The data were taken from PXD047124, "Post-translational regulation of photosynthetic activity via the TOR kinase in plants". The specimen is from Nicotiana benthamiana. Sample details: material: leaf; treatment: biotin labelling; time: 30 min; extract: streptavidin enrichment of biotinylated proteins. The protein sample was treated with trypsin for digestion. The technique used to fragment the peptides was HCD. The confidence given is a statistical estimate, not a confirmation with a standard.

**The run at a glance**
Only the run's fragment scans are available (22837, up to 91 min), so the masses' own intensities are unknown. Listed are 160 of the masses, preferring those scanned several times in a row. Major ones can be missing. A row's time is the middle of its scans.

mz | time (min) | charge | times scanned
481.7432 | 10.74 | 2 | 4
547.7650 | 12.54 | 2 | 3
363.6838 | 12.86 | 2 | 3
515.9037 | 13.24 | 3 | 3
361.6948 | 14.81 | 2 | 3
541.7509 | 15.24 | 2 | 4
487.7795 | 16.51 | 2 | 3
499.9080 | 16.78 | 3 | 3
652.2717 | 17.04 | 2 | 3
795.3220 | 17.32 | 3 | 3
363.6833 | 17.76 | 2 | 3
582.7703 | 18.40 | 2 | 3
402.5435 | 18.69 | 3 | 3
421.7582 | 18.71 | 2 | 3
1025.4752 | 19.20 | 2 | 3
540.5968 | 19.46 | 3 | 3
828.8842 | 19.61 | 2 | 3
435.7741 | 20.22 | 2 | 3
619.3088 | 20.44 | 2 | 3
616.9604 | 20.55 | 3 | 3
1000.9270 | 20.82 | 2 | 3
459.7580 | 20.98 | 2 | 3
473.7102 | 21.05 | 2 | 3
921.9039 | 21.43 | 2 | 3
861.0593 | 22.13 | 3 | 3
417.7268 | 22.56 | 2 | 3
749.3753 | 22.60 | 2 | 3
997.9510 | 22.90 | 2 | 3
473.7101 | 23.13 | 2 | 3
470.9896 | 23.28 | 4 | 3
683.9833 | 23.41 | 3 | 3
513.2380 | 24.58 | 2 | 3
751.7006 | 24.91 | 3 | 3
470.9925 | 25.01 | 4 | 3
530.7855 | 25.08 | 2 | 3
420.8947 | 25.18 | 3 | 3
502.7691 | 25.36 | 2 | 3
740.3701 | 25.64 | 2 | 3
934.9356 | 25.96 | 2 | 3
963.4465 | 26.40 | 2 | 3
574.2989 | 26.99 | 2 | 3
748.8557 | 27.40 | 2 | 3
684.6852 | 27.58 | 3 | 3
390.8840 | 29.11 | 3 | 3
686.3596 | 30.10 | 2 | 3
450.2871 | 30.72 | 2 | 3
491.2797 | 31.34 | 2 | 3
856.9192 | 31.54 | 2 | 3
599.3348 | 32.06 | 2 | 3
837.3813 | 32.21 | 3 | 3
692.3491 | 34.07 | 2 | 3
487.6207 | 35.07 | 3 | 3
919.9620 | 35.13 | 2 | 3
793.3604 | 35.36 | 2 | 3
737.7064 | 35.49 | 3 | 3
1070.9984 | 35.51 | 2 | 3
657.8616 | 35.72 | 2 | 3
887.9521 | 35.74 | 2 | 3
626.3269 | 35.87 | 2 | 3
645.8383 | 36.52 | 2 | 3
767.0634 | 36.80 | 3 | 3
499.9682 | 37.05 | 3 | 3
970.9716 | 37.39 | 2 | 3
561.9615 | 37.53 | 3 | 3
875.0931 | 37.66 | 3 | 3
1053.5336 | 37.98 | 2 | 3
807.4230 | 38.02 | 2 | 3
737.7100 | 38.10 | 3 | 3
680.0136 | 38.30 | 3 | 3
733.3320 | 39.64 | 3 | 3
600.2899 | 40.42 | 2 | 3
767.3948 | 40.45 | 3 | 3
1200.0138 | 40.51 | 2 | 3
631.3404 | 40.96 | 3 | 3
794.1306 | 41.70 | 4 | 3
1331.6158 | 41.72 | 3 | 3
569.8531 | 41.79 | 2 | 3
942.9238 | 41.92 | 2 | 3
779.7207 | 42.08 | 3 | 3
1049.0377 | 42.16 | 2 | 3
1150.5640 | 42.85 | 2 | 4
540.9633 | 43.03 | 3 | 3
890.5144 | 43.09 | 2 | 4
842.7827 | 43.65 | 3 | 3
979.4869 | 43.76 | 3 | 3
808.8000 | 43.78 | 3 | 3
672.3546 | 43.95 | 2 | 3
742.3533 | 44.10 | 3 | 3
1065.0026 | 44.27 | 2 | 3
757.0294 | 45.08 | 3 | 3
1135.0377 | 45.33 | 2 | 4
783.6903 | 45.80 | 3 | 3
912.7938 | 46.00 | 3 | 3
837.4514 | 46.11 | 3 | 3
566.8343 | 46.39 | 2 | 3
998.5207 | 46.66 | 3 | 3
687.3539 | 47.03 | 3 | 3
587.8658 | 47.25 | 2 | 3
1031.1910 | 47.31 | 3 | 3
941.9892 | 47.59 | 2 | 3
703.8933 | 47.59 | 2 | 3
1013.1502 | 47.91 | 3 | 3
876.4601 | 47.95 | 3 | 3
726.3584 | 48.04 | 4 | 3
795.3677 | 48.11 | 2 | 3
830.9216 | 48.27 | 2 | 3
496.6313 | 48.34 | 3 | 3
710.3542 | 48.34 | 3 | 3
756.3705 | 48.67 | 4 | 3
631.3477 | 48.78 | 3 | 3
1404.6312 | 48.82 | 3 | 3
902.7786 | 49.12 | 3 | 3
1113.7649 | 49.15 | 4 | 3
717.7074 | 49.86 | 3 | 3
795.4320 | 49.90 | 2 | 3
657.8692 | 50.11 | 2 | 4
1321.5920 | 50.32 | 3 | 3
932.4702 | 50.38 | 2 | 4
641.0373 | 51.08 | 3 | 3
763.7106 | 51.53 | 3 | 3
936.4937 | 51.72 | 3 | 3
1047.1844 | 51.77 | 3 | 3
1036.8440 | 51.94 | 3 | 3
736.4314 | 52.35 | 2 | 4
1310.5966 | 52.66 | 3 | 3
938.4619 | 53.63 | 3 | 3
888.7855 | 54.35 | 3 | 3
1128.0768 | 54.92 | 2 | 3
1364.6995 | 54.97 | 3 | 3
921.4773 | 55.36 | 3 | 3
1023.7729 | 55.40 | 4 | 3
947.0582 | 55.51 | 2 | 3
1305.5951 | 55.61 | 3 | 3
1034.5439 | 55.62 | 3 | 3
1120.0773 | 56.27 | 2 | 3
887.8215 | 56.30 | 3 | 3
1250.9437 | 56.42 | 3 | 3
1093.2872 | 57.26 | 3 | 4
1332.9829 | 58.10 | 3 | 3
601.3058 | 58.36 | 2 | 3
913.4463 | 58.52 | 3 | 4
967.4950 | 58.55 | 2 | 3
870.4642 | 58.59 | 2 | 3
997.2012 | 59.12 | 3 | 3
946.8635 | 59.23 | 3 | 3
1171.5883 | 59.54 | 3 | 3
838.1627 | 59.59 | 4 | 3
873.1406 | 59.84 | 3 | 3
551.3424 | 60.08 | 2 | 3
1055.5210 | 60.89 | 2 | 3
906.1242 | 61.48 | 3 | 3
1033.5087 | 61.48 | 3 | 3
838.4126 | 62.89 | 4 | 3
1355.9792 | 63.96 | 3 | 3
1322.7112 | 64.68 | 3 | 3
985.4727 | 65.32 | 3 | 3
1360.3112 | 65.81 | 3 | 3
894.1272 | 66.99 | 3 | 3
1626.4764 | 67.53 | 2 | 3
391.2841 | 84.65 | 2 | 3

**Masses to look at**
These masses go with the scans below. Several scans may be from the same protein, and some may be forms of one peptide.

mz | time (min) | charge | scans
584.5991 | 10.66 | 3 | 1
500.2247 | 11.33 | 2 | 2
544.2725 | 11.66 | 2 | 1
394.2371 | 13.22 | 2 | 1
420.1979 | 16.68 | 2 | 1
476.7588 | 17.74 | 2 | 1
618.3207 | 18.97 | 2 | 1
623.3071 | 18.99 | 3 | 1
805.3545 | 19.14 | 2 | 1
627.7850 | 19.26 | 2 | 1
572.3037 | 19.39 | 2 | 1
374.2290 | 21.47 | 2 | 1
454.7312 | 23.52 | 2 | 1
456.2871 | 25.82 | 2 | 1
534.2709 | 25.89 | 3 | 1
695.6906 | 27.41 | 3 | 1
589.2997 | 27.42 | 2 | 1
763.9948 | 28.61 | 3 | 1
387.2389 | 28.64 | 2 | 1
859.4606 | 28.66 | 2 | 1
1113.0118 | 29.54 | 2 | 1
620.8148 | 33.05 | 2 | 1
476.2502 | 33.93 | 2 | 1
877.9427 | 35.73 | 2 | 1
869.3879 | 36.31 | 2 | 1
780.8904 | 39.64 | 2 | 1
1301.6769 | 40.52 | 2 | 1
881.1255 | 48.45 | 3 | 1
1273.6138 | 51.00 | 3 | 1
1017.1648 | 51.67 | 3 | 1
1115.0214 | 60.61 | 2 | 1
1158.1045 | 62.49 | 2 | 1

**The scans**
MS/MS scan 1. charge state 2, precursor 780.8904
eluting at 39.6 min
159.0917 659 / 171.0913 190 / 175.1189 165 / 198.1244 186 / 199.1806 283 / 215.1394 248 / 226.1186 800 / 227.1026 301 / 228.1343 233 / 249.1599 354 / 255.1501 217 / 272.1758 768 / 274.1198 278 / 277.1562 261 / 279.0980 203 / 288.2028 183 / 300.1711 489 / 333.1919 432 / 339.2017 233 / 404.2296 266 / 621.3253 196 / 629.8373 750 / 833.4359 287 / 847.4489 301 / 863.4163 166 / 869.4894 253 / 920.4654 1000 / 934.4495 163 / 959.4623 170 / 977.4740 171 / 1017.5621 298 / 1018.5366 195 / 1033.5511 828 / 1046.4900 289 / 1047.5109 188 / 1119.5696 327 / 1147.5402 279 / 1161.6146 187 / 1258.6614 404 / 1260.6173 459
Peak labels: y8 at 920.4654 | y9 at 1033.5511 | y11 2+ at 629.8373 | imm(W) at 159.0917 | y11 at 1258.6614 | y7 at 833.4359 | a2 at 274.1198 | int(PQI) at 339.2017 | y11-NH3 2+ at 621.3253 | y10 at 1161.6146 | y2 at 288.2028 | y1 at 175.1189
Proposed sequence: DWPQISSSLEEIR picked at isotope +1 - almost certain
Source protein: Presequence protease 1, chloroplastic/mitochondrial-like (LOC104212641, A0A1U7V1K6, Nicotiana sylvestris)

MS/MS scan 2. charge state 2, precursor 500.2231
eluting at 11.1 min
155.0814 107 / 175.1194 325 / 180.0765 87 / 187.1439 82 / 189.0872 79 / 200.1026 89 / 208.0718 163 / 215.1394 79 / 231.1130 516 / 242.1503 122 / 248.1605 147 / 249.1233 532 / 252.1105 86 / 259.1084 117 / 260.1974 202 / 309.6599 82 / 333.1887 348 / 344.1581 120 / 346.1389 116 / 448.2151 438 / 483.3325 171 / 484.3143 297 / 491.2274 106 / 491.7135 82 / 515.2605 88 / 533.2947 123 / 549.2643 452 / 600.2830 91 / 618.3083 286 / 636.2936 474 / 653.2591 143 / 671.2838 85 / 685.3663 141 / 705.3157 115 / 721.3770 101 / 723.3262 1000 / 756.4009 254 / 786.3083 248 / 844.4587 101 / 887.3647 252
Peak labels: y7 at 723.3262 | a2 at 249.1233 | y6 at 636.2936 | y5 at 549.2643 | y4 at 448.2151 | y3 at 333.1887 | y1 at 175.1194 | b2-H2O at 259.1084 | b3-H2O at 346.1389 | y7-H2O at 705.3157 | prec-NH3 2+ at 491.7135 | int(ST) at 189.0872
Proposed sequence: EFSSTDSAR - almost certain
Source protein: Probable nucleolar protein 5-2 (LOC104220418, A0A1U7VTB3, Nicotiana sylvestris)

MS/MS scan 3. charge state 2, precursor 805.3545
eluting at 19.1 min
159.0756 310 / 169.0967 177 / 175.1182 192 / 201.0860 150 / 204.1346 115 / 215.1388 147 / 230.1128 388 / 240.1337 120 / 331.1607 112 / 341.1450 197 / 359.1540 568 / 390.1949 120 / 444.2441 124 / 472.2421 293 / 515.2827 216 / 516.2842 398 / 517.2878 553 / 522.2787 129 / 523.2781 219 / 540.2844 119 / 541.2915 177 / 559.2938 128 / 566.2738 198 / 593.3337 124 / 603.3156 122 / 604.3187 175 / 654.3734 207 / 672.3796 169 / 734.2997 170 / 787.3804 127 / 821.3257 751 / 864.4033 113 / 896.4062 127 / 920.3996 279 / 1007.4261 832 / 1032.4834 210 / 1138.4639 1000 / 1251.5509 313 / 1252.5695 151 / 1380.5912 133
Peak labels: y10 at 1138.4639 | y9 at 1007.4261 | y7 at 821.3257 | b4 at 359.1540 | b3 at 230.1128 | y11 at 1251.5509 | b2 at 159.0756 | b5 at 472.2421 | y8 at 920.3996 | b4-H2O at 341.1450 | y6 at 734.2997 | int(AE) at 201.0860 | y12 at 1380.5912 | a5 at 444.2441 | y3 at 390.1949 | a4 at 331.1607
Proposed sequence: TGAEIMSVSNDDENK - almost certain
Source protein: Presequence protease 1, chloroplastic/mitochondrial-like (LOC104212641, A0A1U7V1K6, Nicotiana sylvestris)

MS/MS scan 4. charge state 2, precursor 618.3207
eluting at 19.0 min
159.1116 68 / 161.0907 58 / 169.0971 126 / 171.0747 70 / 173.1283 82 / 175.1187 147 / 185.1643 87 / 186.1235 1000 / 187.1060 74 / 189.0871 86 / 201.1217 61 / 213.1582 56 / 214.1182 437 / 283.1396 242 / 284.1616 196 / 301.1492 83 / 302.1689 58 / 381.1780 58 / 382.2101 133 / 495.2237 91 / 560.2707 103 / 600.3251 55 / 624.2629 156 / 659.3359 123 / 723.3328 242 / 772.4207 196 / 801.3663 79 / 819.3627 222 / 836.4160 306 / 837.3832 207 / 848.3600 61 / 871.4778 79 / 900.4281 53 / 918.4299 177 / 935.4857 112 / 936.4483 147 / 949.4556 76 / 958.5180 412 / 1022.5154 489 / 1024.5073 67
Peak labels: a2 at 186.1235 | y9 at 1022.5154 | b2 at 214.1182 | y9-CH4SO at 958.5180 | y7 at 836.4160 | b3-H2O at 283.1396 | y6 at 723.3328 | y7-CH4SO at 772.4207 | y5 at 624.2629 | b4-H2O at 382.2101 | int(VS-H2O) at 169.0971 | y6-CH4SO at 659.3359 | y8 at 935.4857 | y4 at 495.2237 | int(VL-CO) at 185.1643 | b3 at 301.1492 | int(VS) at 187.1060 | int(VS-CO) at 159.1116 | y3 at 381.1780 | int(VL) at 213.1582
Proposed sequence: NVSVLVENSM[Oxidation]K - almost certain
Source protein: Malic enzyme (LOC104223107, A0A1U7WDN8, Nicotiana sylvestris)

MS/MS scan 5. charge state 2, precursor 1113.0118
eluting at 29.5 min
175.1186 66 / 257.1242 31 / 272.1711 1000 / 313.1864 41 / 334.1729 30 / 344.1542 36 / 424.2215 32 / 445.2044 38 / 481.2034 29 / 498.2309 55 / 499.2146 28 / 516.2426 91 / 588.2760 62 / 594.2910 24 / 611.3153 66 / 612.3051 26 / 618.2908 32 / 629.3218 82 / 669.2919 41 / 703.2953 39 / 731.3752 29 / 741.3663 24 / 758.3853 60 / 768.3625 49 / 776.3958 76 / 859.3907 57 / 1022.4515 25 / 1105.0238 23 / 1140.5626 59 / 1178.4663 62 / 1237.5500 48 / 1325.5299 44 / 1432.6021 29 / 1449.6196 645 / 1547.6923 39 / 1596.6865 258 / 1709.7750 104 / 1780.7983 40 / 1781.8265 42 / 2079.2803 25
Peak labels: y2 at 272.1711 | y14 at 1449.6196 | y15 at 1596.6865 | y16 at 1709.7750 | b5 at 516.2426 | b6 at 629.3218 | b7 at 776.3958 | y1 at 175.1186 | b6-H2O at 611.3153 | y6 at 588.2760 | b7-H2O at 758.3853 | y9 at 859.3907 | b5-H2O at 498.2309 | y12 at 1237.5500 | b17 at 1781.8265 | int(QAL) at 313.1864 | y17 at 1780.7983 | y7 at 703.2953 | b4 at 445.2044 | int(SQQ) at 344.1542 | int(QQ) at 257.1242 | y14-NH3 at 1432.6021 | b5-NH3 at 499.2146 | b6-NH3 at 612.3051 | y10 at 1022.4515
Proposed sequence: TSQQALFPDNTYGVDSGGDPR - almost certain
Source protein: Presequence protease 1, chloroplastic/mitochondrial-like (LOC104212641, A0A1U7V1K6, Nicotiana sylvestris)

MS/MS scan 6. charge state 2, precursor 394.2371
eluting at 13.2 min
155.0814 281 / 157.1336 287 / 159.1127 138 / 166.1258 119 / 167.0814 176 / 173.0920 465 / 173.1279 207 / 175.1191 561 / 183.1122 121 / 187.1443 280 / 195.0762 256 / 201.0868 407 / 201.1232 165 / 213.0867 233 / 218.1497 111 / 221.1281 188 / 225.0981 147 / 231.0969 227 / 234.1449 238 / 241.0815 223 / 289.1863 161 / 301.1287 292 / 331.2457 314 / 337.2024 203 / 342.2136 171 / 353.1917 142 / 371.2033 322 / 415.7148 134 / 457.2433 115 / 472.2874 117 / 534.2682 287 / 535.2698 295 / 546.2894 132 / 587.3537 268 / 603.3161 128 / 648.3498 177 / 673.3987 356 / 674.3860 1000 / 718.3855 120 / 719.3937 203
Peak labels: y7 at 674.3860 | y6 at 587.3537 | a2 at 173.1279 | b2 at 201.1232 | y3 at 289.1863 | b2-H2O at 183.1122 | y2 at 218.1497
Proposed sequence: ISANIAAK - highly likely
Source protein: Malic enzyme (LOC104223107, A0A1U7WDN8, Nicotiana sylvestris)

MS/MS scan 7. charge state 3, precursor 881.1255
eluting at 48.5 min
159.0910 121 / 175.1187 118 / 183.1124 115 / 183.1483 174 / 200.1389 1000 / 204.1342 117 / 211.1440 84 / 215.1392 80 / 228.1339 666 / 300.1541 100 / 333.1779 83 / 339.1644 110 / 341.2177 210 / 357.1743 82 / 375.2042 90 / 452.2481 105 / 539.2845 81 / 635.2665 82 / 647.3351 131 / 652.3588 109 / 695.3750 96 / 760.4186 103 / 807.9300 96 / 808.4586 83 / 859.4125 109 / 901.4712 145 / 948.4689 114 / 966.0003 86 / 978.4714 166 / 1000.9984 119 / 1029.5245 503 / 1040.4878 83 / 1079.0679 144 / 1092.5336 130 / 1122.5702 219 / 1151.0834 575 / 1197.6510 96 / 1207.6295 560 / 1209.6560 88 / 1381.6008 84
Peak labels: a2 at 200.1389 | b2 at 228.1339 | y22 2+ at 1151.0834 | y23 2+ at 1207.6295 | y19 2+ at 1029.5245 | y21 2+ at 1122.5702 | b3 at 341.2177 | y20 2+ at 1079.0679 | y6 at 647.3351 | y18 2+ at 1000.9984 | y2 at 204.1342 | int(QVE-H2O) at 339.1644 | y7 at 760.4186 | y14 2+ at 807.9300 | b8-NH3 at 695.3750 | y3 at 333.1779 | int(QVE) at 357.1743
Proposed sequence: NILGSVGAEADDDRIELLLSQVEGK - highly likely
Source protein: 60S acidic ribosomal protein P2A-like (LOC107771057, A0A1S3Y0Y1, Nicotiana tabacum)

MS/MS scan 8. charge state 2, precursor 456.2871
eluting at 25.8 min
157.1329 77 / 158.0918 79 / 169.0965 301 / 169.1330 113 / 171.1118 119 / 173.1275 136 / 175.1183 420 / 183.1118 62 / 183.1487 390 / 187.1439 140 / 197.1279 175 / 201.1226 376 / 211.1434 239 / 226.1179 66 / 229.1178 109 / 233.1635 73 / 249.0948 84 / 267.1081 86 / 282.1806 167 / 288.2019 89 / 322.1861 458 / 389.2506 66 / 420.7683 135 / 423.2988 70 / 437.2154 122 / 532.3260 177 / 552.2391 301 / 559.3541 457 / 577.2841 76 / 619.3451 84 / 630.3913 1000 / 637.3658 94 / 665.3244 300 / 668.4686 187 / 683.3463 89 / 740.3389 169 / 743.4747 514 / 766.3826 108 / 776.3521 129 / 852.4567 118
Peak labels: y6 at 630.3913 | y7 at 743.4747 | y5 at 559.3541 | y1 at 175.1183 | b2 at 169.0965 | b3 at 282.1806 | y8 2+ at 420.7683 | y1-NH3 at 158.0918 | y3 at 389.2506
Proposed sequence: APIAGILTR - almost certain
Source protein: Chloride channel protein (LOC104219537, A0A1U7VKK4, Nicotiana sylvestris)

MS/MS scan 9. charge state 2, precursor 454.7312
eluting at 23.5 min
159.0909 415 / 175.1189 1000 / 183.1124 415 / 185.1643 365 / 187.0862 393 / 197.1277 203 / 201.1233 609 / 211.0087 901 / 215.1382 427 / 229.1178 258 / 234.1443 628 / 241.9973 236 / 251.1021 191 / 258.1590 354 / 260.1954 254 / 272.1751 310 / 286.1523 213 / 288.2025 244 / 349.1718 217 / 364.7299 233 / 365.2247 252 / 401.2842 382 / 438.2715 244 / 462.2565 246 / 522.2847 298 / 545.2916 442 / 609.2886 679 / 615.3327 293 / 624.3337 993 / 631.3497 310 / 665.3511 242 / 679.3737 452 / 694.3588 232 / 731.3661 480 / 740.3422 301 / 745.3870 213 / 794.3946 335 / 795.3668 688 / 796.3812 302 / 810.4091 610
Peak labels: y6 at 795.3668 | y5 at 609.2886 | y2 at 234.1443 | y6-CH4SO at 731.3661 | y5-CH4SO at 545.2916 | imm(W) at 159.0909 | a2 at 272.1751 | y4 at 462.2565 | y3 at 349.1718
Proposed sequence: IWM[Oxidation]LDSK - highly likely
Source protein: Malic enzyme (LOC104223107, A0A1U7WDN8, Nicotiana sylvestris)

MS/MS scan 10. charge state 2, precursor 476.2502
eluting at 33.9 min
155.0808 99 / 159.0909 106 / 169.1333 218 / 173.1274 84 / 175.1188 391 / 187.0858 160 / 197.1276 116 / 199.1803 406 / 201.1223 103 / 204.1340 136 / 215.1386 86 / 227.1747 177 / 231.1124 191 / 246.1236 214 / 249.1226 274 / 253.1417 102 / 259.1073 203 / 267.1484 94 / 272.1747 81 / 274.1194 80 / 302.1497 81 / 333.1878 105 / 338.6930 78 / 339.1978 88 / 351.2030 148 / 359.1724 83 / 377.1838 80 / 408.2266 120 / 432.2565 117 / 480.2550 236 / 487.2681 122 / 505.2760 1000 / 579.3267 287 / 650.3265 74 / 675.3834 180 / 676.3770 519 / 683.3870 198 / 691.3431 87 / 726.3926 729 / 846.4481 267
Peak labels: y5 at 505.2760 | a2 at 249.1226 | b2-H2O at 259.1073 | y7 at 675.3834 | y3 at 351.2030 | y2 at 204.1340 | y4 at 408.2266 | y5 2+ at 253.1417 | int(PGFG) at 359.1724 | int(PGF) at 302.1497
Proposed sequence: EFGLPGFGK - almost certain
Source protein: Nicotinate phosphoribosyltransferase (LOC104212996, A0A1U7UXA6, Nicotiana sylvestris)

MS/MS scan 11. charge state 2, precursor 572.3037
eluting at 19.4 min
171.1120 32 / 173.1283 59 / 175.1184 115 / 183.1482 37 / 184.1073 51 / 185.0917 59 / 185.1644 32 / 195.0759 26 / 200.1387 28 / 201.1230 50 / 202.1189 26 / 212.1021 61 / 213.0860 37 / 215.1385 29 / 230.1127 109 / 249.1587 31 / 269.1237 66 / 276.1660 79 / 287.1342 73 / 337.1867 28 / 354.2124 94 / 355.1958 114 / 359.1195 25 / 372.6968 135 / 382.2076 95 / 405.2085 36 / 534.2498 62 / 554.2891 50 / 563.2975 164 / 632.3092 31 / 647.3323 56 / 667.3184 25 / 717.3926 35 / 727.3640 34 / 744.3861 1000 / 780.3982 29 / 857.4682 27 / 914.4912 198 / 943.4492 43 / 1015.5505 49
Peak labels: y6 at 744.3861 | y8 at 914.4912 | prec-H2O 2+ at 563.2975 | y6 2+ at 372.6968 | y1 at 175.1184 | b2 at 230.1127 | b4-H2O at 382.2076 | y2 at 276.1660 | b3 at 287.1342 | b3-H2O at 269.1237 | y4 at 534.2498 | b2-H2O at 212.1021 | y5 at 647.3323 | b2-NH3 at 213.0860 | y3 at 405.2085 | y6-NH3 at 727.3640 | int(GI) at 171.1120 | y7 at 857.4682 | a2 at 202.1189
Proposed sequence: QTGIPLEETR - almost certain
Source protein: Malic enzyme (LOC104223107, A0A1U7WDN8, Nicotiana sylvestris)

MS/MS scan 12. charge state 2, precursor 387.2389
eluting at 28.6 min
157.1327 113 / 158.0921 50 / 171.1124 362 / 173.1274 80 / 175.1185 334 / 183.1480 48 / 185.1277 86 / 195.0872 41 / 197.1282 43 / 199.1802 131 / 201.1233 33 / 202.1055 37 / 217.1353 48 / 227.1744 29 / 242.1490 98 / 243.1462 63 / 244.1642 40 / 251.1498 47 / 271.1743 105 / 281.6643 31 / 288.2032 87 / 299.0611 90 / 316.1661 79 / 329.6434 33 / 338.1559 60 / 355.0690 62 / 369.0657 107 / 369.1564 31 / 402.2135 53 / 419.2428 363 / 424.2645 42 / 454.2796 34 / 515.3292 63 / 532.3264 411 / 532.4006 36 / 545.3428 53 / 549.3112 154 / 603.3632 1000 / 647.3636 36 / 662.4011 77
Peak labels: y5 at 603.3632 | y4 at 532.3264 | y3 at 419.2428 | b2 at 171.1124 | y1 at 175.1185 | int(LA-CO) at 157.1327 | y2-NH3 at 271.1743 | b3 at 242.1490 | y2 at 288.2032 | int(LA) at 185.1277 | int(ALM) at 316.1661 | y3-NH3 at 402.2135 | y1-NH3 at 158.0921
Proposed sequence: GLALMLR - almost certain
Source protein: Presequence protease 1, chloroplastic/mitochondrial-like (LOC104212641, A0A1U7V1K6, Nicotiana sylvestris)

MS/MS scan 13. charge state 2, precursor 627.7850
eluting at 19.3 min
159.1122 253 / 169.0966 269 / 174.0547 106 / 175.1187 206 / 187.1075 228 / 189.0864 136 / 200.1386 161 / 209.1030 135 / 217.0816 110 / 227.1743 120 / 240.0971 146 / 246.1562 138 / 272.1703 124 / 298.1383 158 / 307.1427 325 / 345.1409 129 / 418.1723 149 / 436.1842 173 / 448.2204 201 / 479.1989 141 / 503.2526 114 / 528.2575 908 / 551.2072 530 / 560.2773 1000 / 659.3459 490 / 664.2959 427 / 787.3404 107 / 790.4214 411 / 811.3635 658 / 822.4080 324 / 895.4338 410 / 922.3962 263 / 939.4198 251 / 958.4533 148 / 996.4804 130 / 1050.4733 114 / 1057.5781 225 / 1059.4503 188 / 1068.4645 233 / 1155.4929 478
Peak labels: y6 at 811.3635 | y4 at 551.2072 | y9 at 1155.4929 | y5 at 664.2959 | y2 at 307.1427 | b2-H2O at 169.0966 | y7-NH3 at 922.3962 | a2 at 159.1122 | y7 at 939.4198 | y8 at 1068.4645 | b2 at 187.1075 | y3 at 436.1842 | b3-H2O at 298.1383 | y3-H2O at 418.1723 | int(SE-CO) at 189.0864 | int(SEQ) at 345.1409 | int(SE) at 217.0816
Proposed sequence: VSEQFIDEC[Carbamidomethyl]K - almost certain
Source protein: Presequence protease 1, chloroplastic/mitochondrial-like (LOC104212641, A0A1U7V1K6, Nicotiana sylvestris)

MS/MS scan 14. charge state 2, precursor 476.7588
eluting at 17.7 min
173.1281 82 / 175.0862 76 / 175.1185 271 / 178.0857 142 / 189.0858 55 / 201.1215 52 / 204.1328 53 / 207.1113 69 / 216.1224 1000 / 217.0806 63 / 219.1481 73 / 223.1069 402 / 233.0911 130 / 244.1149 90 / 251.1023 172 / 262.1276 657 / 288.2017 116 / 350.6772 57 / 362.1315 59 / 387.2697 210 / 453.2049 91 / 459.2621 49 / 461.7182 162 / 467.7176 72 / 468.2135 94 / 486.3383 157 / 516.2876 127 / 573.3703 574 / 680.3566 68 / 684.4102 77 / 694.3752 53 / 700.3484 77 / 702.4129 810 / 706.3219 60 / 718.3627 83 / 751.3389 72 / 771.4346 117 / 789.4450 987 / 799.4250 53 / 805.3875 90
Peak labels: y7 at 789.4450 | y6 at 702.4129 | y5 at 573.3703 | a2 at 223.1069 | y1 at 175.1185 | y3 at 387.2697 | b2 at 251.1023 | y4 at 486.3383 | b2-H2O at 233.0911 | y7-H2O at 771.4346 | y2 at 288.2017 | int(SE) at 217.0806 | b3-H2O at 362.1315 | int(SE-CO) at 189.0858
Proposed sequence: YSESVVIR - almost certain
Source protein: Sulfite reductase 1 [ferredoxin], chloroplastic (SIR1, O82802, Nicotiana tabacum)

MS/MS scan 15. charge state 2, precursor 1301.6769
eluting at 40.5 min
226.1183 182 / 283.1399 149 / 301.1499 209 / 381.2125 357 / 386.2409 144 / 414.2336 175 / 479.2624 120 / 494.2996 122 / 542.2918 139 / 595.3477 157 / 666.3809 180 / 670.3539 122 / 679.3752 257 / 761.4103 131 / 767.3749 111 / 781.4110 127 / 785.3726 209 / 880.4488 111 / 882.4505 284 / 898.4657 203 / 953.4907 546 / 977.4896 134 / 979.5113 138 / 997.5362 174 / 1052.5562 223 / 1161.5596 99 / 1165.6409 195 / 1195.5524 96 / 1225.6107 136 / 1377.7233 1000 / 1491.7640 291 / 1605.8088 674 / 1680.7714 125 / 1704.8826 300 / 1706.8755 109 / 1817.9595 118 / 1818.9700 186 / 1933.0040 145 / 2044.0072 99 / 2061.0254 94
Peak labels: y13 at 1377.7233 | y15 at 1605.8088 | y9 at 953.4907 | y3 at 381.2125 | y16 at 1704.8826 | y14 at 1491.7640 | y8 at 882.4505 | y10 at 1052.5562 | b4 at 301.1499 | b8 at 785.3726 | b9 at 898.4657 | y11 at 1165.6409 | y17 M+1 at 1818.9700 | y6 at 666.3809 | b5 at 414.2336 | b10 at 997.5362 | y5 at 595.3477 | b4-H2O at 283.1399 | a5 at 386.2409 | b10-H2O at 979.5113 | b12 at 1225.6107 | y7 at 781.4110 | y4 at 494.2996 | y17 at 1817.9595 | b8-H2O at 767.3749 | b9-H2O at 880.4488
Proposed sequence: AGTAIGQE[Carbamidomethyl]LVNNPDLVATDATISFK - more likely than not
Source protein: Acidic endochitinase Q (P17514, Nicotiana tabacum), if the peptide is right

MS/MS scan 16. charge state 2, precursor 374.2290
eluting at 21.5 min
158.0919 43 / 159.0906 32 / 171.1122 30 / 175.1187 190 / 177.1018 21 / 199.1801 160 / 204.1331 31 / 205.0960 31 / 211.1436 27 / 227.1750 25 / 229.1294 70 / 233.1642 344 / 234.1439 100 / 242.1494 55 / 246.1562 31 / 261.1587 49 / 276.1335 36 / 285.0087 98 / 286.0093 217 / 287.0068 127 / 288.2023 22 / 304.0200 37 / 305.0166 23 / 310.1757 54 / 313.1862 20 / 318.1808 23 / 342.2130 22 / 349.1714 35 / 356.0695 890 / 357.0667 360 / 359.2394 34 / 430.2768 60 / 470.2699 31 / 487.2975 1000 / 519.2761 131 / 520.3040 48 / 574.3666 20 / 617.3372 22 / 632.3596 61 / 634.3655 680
Peak labels: y5 at 487.2975 | y6 at 634.3655 | a2 at 233.1642 | y1 at 175.1187 | y2-NH3 at 229.1294 | y4 at 430.2768 | int(GAI) at 242.1494 | b2 at 261.1587 | y1-NH3 at 158.0919 | int(FGA) at 276.1335 | y3 at 359.2394 | int(FG) at 205.0960 | y2 at 246.1562 | y5-NH3 at 470.2699 | b3 at 318.1808 | y3-NH3 at 342.2130 | y6-NH3 at 617.3372 | int(FG-CO) at 177.1018 | int(GAIA) at 313.1862
Proposed sequence: IFGAIAR - almost certain
Source protein: Large ribosomal subunit protein uL14c (rpl14, Q3C1L9, Nicotiana sylvestris)

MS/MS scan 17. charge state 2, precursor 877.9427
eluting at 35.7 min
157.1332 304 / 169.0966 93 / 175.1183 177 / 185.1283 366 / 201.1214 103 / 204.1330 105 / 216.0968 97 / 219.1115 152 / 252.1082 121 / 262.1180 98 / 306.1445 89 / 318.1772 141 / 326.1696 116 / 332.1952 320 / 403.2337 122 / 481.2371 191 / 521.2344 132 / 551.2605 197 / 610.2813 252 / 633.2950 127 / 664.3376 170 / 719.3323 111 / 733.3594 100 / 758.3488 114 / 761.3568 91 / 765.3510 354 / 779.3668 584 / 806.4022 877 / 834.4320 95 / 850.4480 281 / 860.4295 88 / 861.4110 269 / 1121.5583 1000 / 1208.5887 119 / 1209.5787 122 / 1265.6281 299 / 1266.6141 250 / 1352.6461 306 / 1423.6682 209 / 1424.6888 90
Peak labels: y10 at 1121.5583 | y7 at 806.4022 | b2 at 185.1283 | b3 at 332.1952 | y13 at 1352.6461 | a2 at 157.1332 | y12 at 1265.6281 | y5 at 610.2813 | y14 at 1423.6682 | y4 at 481.2371 | int(FA) at 219.1115 | y3 at 318.1772 | b4 at 403.2337 | y11 at 1208.5887 | int(PVE) at 326.1696 | y2 at 204.1330 | int(ASG) at 216.0968 | int(AP) at 169.0966 | int(FAS) at 306.1445 | b9-H2O at 860.4295
Proposed sequence: AIFASGSPFAPVEYNGK - almost certain
Source protein: Malic enzyme (LOC104223107, A0A1U7WDN8, Nicotiana sylvestris)

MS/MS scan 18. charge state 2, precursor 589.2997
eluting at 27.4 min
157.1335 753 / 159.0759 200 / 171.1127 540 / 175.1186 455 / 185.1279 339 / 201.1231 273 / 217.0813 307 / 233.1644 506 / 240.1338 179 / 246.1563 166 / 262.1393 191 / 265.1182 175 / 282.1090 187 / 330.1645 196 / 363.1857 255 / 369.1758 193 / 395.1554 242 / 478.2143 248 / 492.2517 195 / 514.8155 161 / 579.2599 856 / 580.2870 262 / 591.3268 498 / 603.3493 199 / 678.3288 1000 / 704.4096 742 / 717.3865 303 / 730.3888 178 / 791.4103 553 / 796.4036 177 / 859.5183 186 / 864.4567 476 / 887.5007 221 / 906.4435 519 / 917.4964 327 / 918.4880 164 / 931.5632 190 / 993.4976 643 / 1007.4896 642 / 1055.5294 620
Peak labels: y6 at 678.3288 | y5 at 579.2599 | y9 at 1007.4896 | y7 at 791.4103 | b2 at 171.1127 | y8 at 906.4435 | prec-H2O 2+ at 580.2870 | y3 at 363.1857 | y4 at 478.2143 | int(LTD) at 330.1645 | b4-H2O at 369.1758 | y2 at 262.1393
Proposed sequence: GLTDLVTDTDK - almost certain
Source protein: Inositol-1-monophosphatase (LOC104223399, A0A1U7WER2, Nicotiana sylvestris)

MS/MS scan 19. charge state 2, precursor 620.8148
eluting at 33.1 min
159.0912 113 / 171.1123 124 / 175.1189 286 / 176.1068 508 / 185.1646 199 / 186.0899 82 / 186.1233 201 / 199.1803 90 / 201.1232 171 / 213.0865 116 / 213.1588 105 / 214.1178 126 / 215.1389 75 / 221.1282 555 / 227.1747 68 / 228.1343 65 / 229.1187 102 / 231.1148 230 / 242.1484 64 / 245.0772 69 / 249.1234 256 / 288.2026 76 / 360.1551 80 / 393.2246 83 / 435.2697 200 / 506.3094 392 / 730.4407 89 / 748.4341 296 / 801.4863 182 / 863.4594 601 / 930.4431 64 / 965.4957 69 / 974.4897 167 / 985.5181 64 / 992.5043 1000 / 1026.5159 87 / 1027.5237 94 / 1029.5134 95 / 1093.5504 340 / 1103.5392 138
Peak labels: y8 at 992.5043 | y7 at 863.4594 | a2 at 221.1282 | y4 at 506.3094 | y9 at 1093.5504 | y6 at 748.4341 | y1 at 175.1189 | b2 at 249.1234 | b2-H2O at 231.1148 | y3 at 435.2697 | y8-H2O at 974.4897 | b3-H2O at 360.1551 | y2 at 288.2026 | int(ED) at 245.0772
Proposed sequence: FTEDEIAFIR - almost certain
Source protein: Nicotinate phosphoribosyltransferase (LOC104212996, A0A1U7UXA6, Nicotiana sylvestris)

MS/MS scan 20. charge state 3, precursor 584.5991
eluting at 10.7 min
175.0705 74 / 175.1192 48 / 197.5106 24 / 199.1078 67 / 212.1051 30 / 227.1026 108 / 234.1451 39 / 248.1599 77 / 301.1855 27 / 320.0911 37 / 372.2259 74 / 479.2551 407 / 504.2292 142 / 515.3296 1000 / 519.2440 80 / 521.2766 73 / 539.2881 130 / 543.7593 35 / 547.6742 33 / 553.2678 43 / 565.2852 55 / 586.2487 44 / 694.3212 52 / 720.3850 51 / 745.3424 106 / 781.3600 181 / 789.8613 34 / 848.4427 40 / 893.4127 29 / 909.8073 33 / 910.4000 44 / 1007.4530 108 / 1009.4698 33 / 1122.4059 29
Peak labels: y7 at 781.3600 | y9 2+ at 504.2292 | y9 at 1007.4530 | b7 at 745.3424 | b5 at 519.2440 | y2 at 248.1599 | b2 at 175.0705 | y5 at 565.2852 | y6 at 694.3212 | y8 at 910.4000
Proposed sequence: SSSKEPEPESETTDTK - almost certain
Source protein: Phosphate transporter (LOC104211267, A0A1U7V0U5, Nicotiana sylvestris)

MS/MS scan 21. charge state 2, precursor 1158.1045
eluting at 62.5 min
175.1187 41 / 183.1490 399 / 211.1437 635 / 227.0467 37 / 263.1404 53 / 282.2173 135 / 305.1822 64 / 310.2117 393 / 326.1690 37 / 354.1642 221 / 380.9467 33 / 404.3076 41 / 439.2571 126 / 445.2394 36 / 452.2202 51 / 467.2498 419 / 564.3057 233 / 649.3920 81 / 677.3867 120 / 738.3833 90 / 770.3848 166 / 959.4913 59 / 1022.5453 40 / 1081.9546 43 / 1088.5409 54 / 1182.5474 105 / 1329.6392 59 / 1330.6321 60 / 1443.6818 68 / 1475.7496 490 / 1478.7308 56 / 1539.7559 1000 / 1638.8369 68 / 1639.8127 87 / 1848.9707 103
Peak labels: y13 at 1539.7559 | int(LP) at 211.1437 | b4 at 467.2498 | int(LP-CO) at 183.1490 | int(PLV) at 310.2117 | b5 at 564.3057 | b3 at 354.1642 | y13 2+ at 770.3848 | a4 at 439.2571 | b6 at 677.3867 | y10 at 1182.5474 | y16 at 1848.9707 | y13-CH4SO 2+ at 738.3833 | a6 at 649.3920 | y14 at 1638.8369 | y3 at 305.1822 | y11 M+1 at 1330.6321 | y11 at 1329.6392 | y4 at 452.2202 | a3 at 326.1690
Proposed sequence: [Gln->pyro-Glu]-QELLPLVPLFC[Carbamidomethyl]QSLLEM[Oxidation]GTK - highly likely
Source protein: Presequence protease 1, chloroplastic/mitochondrial-like (LOC104212641, A0A1U7V1K6, Nicotiana sylvestris)

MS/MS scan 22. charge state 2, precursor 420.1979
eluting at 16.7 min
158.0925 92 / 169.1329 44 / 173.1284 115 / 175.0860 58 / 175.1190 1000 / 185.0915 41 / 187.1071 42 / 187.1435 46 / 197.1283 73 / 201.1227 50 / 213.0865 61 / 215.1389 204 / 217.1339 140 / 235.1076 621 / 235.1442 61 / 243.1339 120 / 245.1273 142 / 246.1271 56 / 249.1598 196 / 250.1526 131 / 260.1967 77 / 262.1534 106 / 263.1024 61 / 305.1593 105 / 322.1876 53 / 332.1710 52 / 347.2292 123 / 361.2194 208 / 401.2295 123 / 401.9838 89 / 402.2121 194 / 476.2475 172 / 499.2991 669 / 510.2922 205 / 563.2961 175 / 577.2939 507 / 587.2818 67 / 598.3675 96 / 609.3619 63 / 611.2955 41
Peak labels: y1 at 175.1190 | a2 at 235.1076 | y5 at 577.2939 | y3 at 361.2194 | y4 at 476.2475 | y2-NH3 at 245.1273 | y2 at 262.1534 | y1-NH3 at 158.0925 | b2 at 263.1024 | int(VS) at 187.1071
Proposed sequence: DFTDVSR - almost certain
Source protein: Inositol-1-monophosphatase (LOC104223399, A0A1U7WER2, Nicotiana sylvestris)

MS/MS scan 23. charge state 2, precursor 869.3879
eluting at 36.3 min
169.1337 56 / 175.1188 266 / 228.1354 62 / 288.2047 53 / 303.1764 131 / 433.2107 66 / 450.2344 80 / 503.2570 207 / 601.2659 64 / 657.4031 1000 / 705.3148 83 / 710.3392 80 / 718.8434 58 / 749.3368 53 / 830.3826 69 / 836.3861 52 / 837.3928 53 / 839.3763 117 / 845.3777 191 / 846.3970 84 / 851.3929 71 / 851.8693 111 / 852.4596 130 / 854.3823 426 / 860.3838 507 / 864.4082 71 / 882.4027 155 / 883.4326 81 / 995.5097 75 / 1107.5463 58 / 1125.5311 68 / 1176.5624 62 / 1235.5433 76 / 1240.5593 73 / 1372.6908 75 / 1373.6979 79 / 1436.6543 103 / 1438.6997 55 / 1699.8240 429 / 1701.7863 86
Peak labels: none
Proposed sequence: unidentified

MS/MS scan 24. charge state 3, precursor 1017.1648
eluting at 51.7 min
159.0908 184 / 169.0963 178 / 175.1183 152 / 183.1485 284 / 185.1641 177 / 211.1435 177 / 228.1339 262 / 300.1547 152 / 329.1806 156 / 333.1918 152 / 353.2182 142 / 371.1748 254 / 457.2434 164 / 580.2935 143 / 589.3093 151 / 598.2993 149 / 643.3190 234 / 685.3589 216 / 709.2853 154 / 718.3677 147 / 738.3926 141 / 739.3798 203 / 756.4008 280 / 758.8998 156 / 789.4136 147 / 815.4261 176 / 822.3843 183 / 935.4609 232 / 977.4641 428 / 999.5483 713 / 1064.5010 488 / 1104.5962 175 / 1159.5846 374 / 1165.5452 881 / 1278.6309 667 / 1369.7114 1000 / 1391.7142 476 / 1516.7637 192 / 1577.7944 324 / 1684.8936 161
Peak labels: y12 at 1369.7114 | y9 at 999.5483 | y10 at 1159.5846 | int(PLC[Carbamidomethyl]) at 371.1748 | y12 2+ at 685.3589 | y13 at 1516.7637 | b7 at 815.4261 | y15 at 1684.8936 | int(NLT) at 329.1806 | y13 2+ at 758.8998 | y1 at 175.1183 | y6 at 718.3677 | y7 at 789.4136 | y10 2+ at 580.2935
Proposed sequence: YVDPLNLTAM[Oxidation]AC[Carbamidomethyl]PAFPLC[Carbamidomethyl]PLAITEAER - highly likely
Source protein: Sulfite reductase 1 [ferredoxin], chloroplastic (SIR1, O82802, Nicotiana tabacum)

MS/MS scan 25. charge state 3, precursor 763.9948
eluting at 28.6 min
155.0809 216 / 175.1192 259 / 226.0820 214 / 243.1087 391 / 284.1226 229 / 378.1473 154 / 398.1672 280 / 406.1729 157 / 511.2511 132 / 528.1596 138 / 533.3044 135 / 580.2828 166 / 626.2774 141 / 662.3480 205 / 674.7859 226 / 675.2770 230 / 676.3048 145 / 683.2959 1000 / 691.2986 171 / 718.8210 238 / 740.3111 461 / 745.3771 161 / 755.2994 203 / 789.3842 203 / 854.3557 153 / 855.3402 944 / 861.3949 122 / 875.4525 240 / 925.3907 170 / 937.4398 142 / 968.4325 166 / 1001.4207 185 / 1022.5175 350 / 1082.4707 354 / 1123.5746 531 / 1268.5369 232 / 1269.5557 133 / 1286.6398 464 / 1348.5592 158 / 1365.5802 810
Peak labels: y11 2+ at 683.2959 | y6 at 855.3402 | y11 at 1365.5802 | y5 at 740.3111 | int(NQ) at 243.1087 | y8 at 1082.4707 | int(PGEN) at 398.1672 | y1 at 175.1192 | y12 2+ at 718.8210 | y10 at 1268.5369 | int(PGE) at 284.1226 | y11-NH3 2+ at 674.7859 | int(PG) at 155.0809 | b6 at 755.2994 | b8 at 925.3907 | y4 at 580.2828 | y7 at 968.4325 | y11-NH3 at 1348.5592 | int(YNQ) at 406.1729 | b7 at 854.3557 | int(PGENLD) at 626.2774 | b4 at 528.1596 | int(PGENL) at 511.2511 | b8-CH4SO at 861.3949
Proposed sequence: YC[Carbamidomethyl]GM[Oxidation]LNVAPGENLDC[Carbamidomethyl]YNQR - almost certain
Source protein: Acidic endochitinase Q (P17514, Nicotiana tabacum)

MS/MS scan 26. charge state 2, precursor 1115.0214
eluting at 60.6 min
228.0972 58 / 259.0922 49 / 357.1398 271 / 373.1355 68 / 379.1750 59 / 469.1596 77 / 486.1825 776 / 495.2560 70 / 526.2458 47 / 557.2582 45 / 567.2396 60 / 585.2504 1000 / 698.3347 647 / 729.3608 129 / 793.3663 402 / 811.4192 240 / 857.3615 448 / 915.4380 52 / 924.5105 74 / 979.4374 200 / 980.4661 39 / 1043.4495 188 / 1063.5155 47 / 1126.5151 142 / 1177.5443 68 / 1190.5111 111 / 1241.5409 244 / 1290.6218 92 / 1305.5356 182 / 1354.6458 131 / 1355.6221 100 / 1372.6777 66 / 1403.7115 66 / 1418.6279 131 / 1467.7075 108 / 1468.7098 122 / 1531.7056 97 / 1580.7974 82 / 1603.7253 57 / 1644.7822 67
Peak labels: b5 at 585.2504 | b4 at 486.1825 | b6 at 698.3347 | y7 at 857.3615 | y7-CH4SO at 793.3663 | b3 at 357.1398 | y10-CH4SO at 1241.5409 | b7 at 811.4192 | y8-CH4SO at 979.4374 | y8 at 1043.4495 | y10 at 1305.5356 | y9-CH4SO at 1126.5151 | y11 at 1418.6279 | y12-CH4SO M+1 at 1468.7098 | y9 at 1190.5111 | y12-CH4SO at 1467.7075 | y12 at 1531.7056 | y13-CH4SO at 1580.7974 | b4-NH3 at 469.1596 | b8 at 924.5105 | int(NEE) at 373.1355 | y13 at 1644.7822 | b11 at 1372.6777 | b5-H2O at 567.2396 | y3 at 379.1750 | b2 at 228.0972 | int(EE) at 259.0922 | y4 at 526.2458 | a5 at 557.2582
Proposed sequence: [Acetyl]-ANEEVILLDFWPSM[Oxidation]FGM[Oxidation]R - almost certain
Source protein: Probable glutathione S-transferase (Q03666, Nicotiana tabacum) (or a close relative)

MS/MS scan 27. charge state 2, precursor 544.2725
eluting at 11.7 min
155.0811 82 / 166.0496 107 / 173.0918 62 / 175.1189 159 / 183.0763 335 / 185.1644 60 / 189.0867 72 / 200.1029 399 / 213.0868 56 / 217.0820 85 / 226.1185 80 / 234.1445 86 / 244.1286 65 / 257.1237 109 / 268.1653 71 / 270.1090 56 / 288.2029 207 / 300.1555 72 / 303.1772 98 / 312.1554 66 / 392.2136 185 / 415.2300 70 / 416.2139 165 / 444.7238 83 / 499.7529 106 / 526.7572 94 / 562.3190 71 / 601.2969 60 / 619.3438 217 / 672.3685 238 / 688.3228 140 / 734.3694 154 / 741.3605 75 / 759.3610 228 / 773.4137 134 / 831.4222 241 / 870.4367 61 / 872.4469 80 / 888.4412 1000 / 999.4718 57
Peak labels: y10 at 888.4412 | b2 at 200.1029 | b2-NH3 at 183.0763 | y9 at 831.4222 | y7 at 619.3438 | y4 at 392.2136 | y9 2+ at 416.2139 | y8 at 734.3694 | b3 at 257.1237 | y11-H2O 2+ at 499.7529 | y2 at 234.1445 | y10 2+ at 444.7238 | int(GP) at 155.0811 | y6 at 562.3190 | y10-H2O at 870.4367 | y11-NH3 at 999.4718 | int(GPD) at 270.1090 | int(PD) at 213.0868
Proposed sequence: AQGPDGGISASK - almost certain
Source protein: Nicotinate phosphoribosyltransferase (LOC104212996, A0A1U7UXA6, Nicotiana sylvestris)

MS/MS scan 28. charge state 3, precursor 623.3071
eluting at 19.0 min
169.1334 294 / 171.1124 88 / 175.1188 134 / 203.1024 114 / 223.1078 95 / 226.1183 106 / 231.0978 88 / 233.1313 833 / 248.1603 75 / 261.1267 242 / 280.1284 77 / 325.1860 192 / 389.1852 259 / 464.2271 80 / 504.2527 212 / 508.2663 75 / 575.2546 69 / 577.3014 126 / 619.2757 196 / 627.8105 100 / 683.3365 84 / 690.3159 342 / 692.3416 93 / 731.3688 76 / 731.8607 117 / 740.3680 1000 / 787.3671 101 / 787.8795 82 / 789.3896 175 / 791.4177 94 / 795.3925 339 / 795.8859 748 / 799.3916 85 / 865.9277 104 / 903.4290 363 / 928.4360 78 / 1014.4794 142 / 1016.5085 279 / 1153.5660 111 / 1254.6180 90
Peak labels: y14 2+ at 740.3680 | a2 at 233.1313 | y15-NH3 2+ at 795.8859 | y9 at 903.4290 | y7 at 690.3159 | y15-H2O 2+ at 795.3925 | y10 at 1016.5085 | b3 at 389.1852 | b2 at 261.1267 | y5 at 504.2527 | y6 at 619.2757 | b3-CH4SO at 325.1860 | y8 at 789.3896 | y1 at 175.1188 | y14-NH3 2+ at 731.8607 | y11 at 1153.5660 | int(QP) at 226.1183 | y12 2+ at 627.8105 | y12 at 1254.6180 | int(VA) at 171.1124 | int(PQTH) at 464.2271 | y14-H2O 2+ at 731.3688
Proposed sequence: M[Oxidation]IQPQTHLNVADNSGAR - almost certain
Source protein: Large ribosomal subunit protein uL14c (rpl14, Q3C1L9, Nicotiana sylvestris)

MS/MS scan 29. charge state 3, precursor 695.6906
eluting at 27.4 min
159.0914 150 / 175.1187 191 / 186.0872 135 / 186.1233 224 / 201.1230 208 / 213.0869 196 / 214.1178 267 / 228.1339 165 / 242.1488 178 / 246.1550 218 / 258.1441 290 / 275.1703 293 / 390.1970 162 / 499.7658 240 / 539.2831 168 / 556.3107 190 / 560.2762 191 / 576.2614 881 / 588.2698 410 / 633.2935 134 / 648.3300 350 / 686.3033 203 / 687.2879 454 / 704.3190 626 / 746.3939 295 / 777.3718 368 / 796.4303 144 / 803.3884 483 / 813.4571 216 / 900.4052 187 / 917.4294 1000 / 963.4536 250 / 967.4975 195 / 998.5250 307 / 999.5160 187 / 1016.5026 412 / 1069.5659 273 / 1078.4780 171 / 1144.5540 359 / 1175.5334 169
Peak labels: y8 at 917.4294 | y5 at 576.2614 | y6 at 704.3190 | y7 at 803.3884 | y6-NH3 at 687.2879 | y9 at 1016.5026 | y11 at 1144.5540 | b11 at 998.5250 | y2 at 275.1703 | y2-NH3 at 258.1441 | b12 at 1069.5659 | int(VN) at 214.1178 | int(VN-CO) at 186.1233 | b9 at 813.4571 | int(IS) at 201.1230 | y6-H2O at 686.3033 | b6 at 556.3107 | y8-NH3 at 900.4052 | b3 at 242.1488 | b6-NH3 at 539.2831 | int(NL) at 228.1339 | y3 at 390.1970 | b9-NH3 at 796.4303 | int(QG) at 186.0872
Proposed sequence: AGISNLTGVQGAVNVQGEDQK - more likely than not

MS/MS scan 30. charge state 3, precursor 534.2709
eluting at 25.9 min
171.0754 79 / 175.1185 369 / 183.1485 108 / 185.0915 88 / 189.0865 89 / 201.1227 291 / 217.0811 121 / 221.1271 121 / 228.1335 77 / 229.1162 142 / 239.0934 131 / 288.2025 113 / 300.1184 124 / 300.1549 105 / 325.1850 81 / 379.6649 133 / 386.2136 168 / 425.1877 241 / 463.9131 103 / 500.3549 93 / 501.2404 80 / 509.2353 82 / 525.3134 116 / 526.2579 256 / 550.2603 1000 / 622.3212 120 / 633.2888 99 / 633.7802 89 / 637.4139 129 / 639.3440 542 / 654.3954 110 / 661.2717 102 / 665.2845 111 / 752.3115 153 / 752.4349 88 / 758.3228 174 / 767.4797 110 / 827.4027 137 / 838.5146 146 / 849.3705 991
Peak labels: y4 at 550.2603 | y7 at 849.3705 | b6 at 639.3440 | y1 at 175.1185 | b5 at 526.2579 | y7 2+ at 425.1877 | y6 at 752.3115 | int(PSD) at 300.1184 | b6-NH3 at 622.3212 | y5 at 665.2845 | b7 at 752.4349 | int(PS) at 185.0915 | b5-NH3 at 509.2353 | int(PNL) at 325.1850 | int(NL) at 228.1335
Proposed sequence: DKAPNLLPSDPYDR - almost certain
Source protein: Probable glutathione S-transferase (Q03666, Nicotiana tabacum)

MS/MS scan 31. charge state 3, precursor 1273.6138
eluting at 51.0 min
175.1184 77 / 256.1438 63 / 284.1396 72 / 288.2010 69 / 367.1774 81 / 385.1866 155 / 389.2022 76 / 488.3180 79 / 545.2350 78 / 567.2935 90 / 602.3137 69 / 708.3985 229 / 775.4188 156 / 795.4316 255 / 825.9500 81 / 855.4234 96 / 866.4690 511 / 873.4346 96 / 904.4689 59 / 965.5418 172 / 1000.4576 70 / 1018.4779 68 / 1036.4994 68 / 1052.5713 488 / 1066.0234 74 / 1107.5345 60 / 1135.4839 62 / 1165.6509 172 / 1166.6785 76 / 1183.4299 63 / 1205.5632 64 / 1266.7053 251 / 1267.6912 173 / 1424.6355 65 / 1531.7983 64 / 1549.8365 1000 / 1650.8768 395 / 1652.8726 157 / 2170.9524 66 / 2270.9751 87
Peak labels: y14 at 1549.8365 | y8 at 866.4690 | y10 at 1052.5713 | y15 at 1650.8768 | y7 at 795.4316 | y12 at 1266.7053 | y6 at 708.3985 | y9 at 965.5418 | y11 at 1165.6509 | y14 2+ at 775.4188 | int(TPW) at 385.1866 | b10 at 873.4346 | b10-H2O at 855.4234 | int(TPW-H2O) at 367.1774 | y15 2+ at 825.9500 | y4 at 488.3180 | y1 at 175.1184 | b4 at 389.2022 | int(PW) at 284.1396 | b7 at 602.3137 | y2 at 288.2010 | b11 at 1036.4994 | b11-H2O at 1018.4779 | b15 at 1424.6355 | int(PW-CO) at 256.1438
Proposed sequence: STVTGGVGDVYGEDSATEDQSITPWTLSVASGYSLLR - highly likely
Source protein: Malic enzyme (LOC104223107, A0A1U7WDN8, Nicotiana sylvestris)

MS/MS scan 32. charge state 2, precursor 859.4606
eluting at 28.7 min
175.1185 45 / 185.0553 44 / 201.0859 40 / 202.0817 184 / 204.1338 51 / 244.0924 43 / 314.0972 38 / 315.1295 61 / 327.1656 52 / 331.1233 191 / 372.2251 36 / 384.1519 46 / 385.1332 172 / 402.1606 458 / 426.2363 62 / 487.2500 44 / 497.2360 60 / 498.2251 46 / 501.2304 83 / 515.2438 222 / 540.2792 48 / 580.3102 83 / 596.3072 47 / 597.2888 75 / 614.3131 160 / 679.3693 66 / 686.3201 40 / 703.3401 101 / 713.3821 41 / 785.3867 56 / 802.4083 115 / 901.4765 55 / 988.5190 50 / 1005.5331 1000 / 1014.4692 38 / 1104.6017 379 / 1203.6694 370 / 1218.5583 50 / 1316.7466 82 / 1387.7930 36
Peak labels: y9 at 1005.5331 | b4 at 402.1606 | y10 at 1104.6017 | y11 at 1203.6694 | b5 at 515.2438 | b3 at 331.1233 | b2 at 202.0817 | b4-NH3 at 385.1332 | b6 at 614.3131 | int(PTQVNY) at 703.3401 | y5 at 580.3102 | y12 at 1316.7466 | b6-NH3 at 597.2888 | y6 at 679.3693 | int(VPTQ) at 426.2363 | int(NEA) at 315.1295 | b5-H2O at 497.2360 | int(PTQ) at 327.1656 | y2 at 204.1338 | int(PTQVN) at 540.2792 | b6-H2O at 596.3072 | b4-H2O at 384.1519 | b2-NH3 at 185.0553 | a5 at 487.2500 | int(NE) at 244.0924 | b7 at 713.3821 | int(EA) at 201.0859 | b3-NH3 at 314.0972 | y13 at 1387.7930
Proposed sequence: SNEAIVVPTQVNYVGK - almost certain
Source protein: Presequence protease 1, chloroplastic/mitochondrial-like (LOC104212641, A0A1U7V1K6, Nicotiana sylvestris)

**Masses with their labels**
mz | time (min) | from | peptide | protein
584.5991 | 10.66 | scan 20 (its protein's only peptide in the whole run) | SSSKEPEPESETTDTK | Phosphate transporter (A0A1U7V0U5) (rests on one peptide)
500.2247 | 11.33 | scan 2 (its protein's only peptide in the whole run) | EFSSTDSAR | Probable nucleolar protein 5-2 (A0A1U7VTB3) (rests on one peptide)
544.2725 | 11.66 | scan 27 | AQGPDGGISASK | Nicotinate phosphoribosyltransferase (A0A1U7UXA6)
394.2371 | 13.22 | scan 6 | ISANIAAK | Malic enzyme (A0A1U7WDN8)
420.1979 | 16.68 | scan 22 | DFTDVSR | Inositol-1-monophosphatase (A0A1U7WER2)
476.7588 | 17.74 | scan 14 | YSESVVIR | SIR1
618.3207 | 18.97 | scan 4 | NVSVLVENSM[Oxidation]K | Malic enzyme (A0A1U7WDN8)
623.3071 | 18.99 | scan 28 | M[Oxidation]IQPQTHLNVADNSGAR | rpl14
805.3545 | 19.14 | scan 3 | TGAEIMSVSNDDENK | Presequence protease 1, chloroplastic/mitochondrial-like (A0A1U7V1K6)
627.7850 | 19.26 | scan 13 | VSEQFIDEC[Carbamidomethyl]K | Presequence protease 1, chloroplastic/mitochondrial-like (A0A1U7V1K6)
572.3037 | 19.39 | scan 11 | QTGIPLEETR | Malic enzyme (A0A1U7WDN8)
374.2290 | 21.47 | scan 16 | IFGAIAR | rpl14
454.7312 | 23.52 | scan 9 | IWM[Oxidation]LDSK | Malic enzyme (A0A1U7WDN8)
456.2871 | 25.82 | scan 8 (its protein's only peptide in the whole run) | APIAGILTR | Chloride channel protein (A0A1U7VKK4) (rests on one peptide)
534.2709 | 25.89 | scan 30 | DKAPNLLPSDPYDR | Probable glutathione S-transferase (Q03666)
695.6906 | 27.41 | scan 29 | AGISNLTGVQGAVNVQGEDQK (uncertain) | -
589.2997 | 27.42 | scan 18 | GLTDLVTDTDK | Inositol-1-monophosphatase (A0A1U7WER2)
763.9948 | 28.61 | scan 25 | YC[Carbamidomethyl]GM[Oxidation]LNVAPGENLDC[Carbamidomethyl]YNQR | Acidic endochitinase Q (P17514)
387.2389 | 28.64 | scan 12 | GLALMLR | Presequence protease 1, chloroplastic/mitochondrial-like (A0A1U7V1K6)
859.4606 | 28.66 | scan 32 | SNEAIVVPTQVNYVGK | Presequence protease 1, chloroplastic/mitochondrial-like (A0A1U7V1K6)
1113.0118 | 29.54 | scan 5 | TSQQALFPDNTYGVDSGGDPR | Presequence protease 1, chloroplastic/mitochondrial-like (A0A1U7V1K6)
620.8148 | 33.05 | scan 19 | FTEDEIAFIR | Nicotinate phosphoribosyltransferase (A0A1U7UXA6)
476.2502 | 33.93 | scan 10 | EFGLPGFGK | Nicotinate phosphoribosyltransferase (A0A1U7UXA6)
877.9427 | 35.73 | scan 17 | AIFASGSPFAPVEYNGK | Malic enzyme (A0A1U7WDN8)
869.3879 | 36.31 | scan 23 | unassigned | -
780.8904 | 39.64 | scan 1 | DWPQISSSLEEIR picked at isotope +1 | Presequence protease 1, chloroplastic/mitochondrial-like (A0A1U7V1K6)
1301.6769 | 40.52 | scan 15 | AGTAIGQE[Carbamidomethyl]LVNNPDLVATDATISFK (uncertain) | Acidic endochitinase Q (P17514), if the peptide is right
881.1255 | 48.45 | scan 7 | NILGSVGAEADDDRIELLLSQVEGK | 60S acidic ribosomal protein P2A-like (A0A1S3Y0Y1)
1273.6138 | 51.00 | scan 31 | STVTGGVGDVYGEDSATEDQSITPWTLSVASGYSLLR | Malic enzyme (A0A1U7WDN8)
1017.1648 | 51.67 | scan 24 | YVDPLNLTAM[Oxidation]AC[Carbamidomethyl]PAFPLC[Carbamidomethyl]PLAITEAER | SIR1
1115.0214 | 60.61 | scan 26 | [Acetyl]-ANEEVILLDFWPSM[Oxidation]FGM[Oxidation]R | Probable glutathione S-transferase (Q03666) (or a close relative)
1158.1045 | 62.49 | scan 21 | [Gln->pyro-Glu]-QELLPLVPLFC[Carbamidomethyl]QSLLEM[Oxidation]GTK | Presequence protease 1, chloroplastic/mitochondrial-like (A0A1U7V1K6)

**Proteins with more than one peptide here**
- Scans 1, 3, 5, 12, 13, 21 and 32: 7 peptides of Presequence protease 1, chloroplastic/mitochondrial-like (LOC104212641, A0A1U7V1K6, Nicotiana sylvestris). These scans cover residues 102-111, 122-136, 269-289, 496-502, 665-684, 814-826 and 878-893 of its 1072 residues.
- Scans 4, 6, 9, 11, 17 and 31: 6 peptides of Malic enzyme (LOC104223107, A0A1U7WDN8, Nicotiana sylvestris). These scans cover residues 49-59, 72-108, 408-417, 420-426, 518-534 and 598-605 of its 642 residues.
- Scans 10, 19 and 27: 3 peptides of Nicotinate phosphoribosyltransferase (LOC104212996, A0A1U7UXA6, Nicotiana sylvestris). These scans cover residues 84-93, 185-196 and 365-373 of its 570 residues.
- Scans 14 and 24: 2 peptides of Sulfite reductase 1 [ferredoxin], chloroplastic (SIR1, O82802, Nicotiana tabacum). These scans cover residues 491-517 and 537-544 of its 693 residues.
- Scans 16 and 28: 2 peptides of Large ribosomal subunit protein uL14c (rpl14, Q3C1L9, Nicotiana sylvestris). These scans cover residues 1-17 and 98-104 of its 122 residues.
- Scans 18 and 22: 2 peptides of Inositol-1-monophosphatase (LOC104223399, A0A1U7WER2, Nicotiana sylvestris). These scans cover residues 104-114 and 249-255 of its 359 residues.
- Scans 26 and 30: 2 peptides of Probable glutathione S-transferase (Q03666, Nicotiana tabacum). These scans cover residues 2-19 and 81-94 of its 221 residues. 1 of the peptides could also come from a close relative.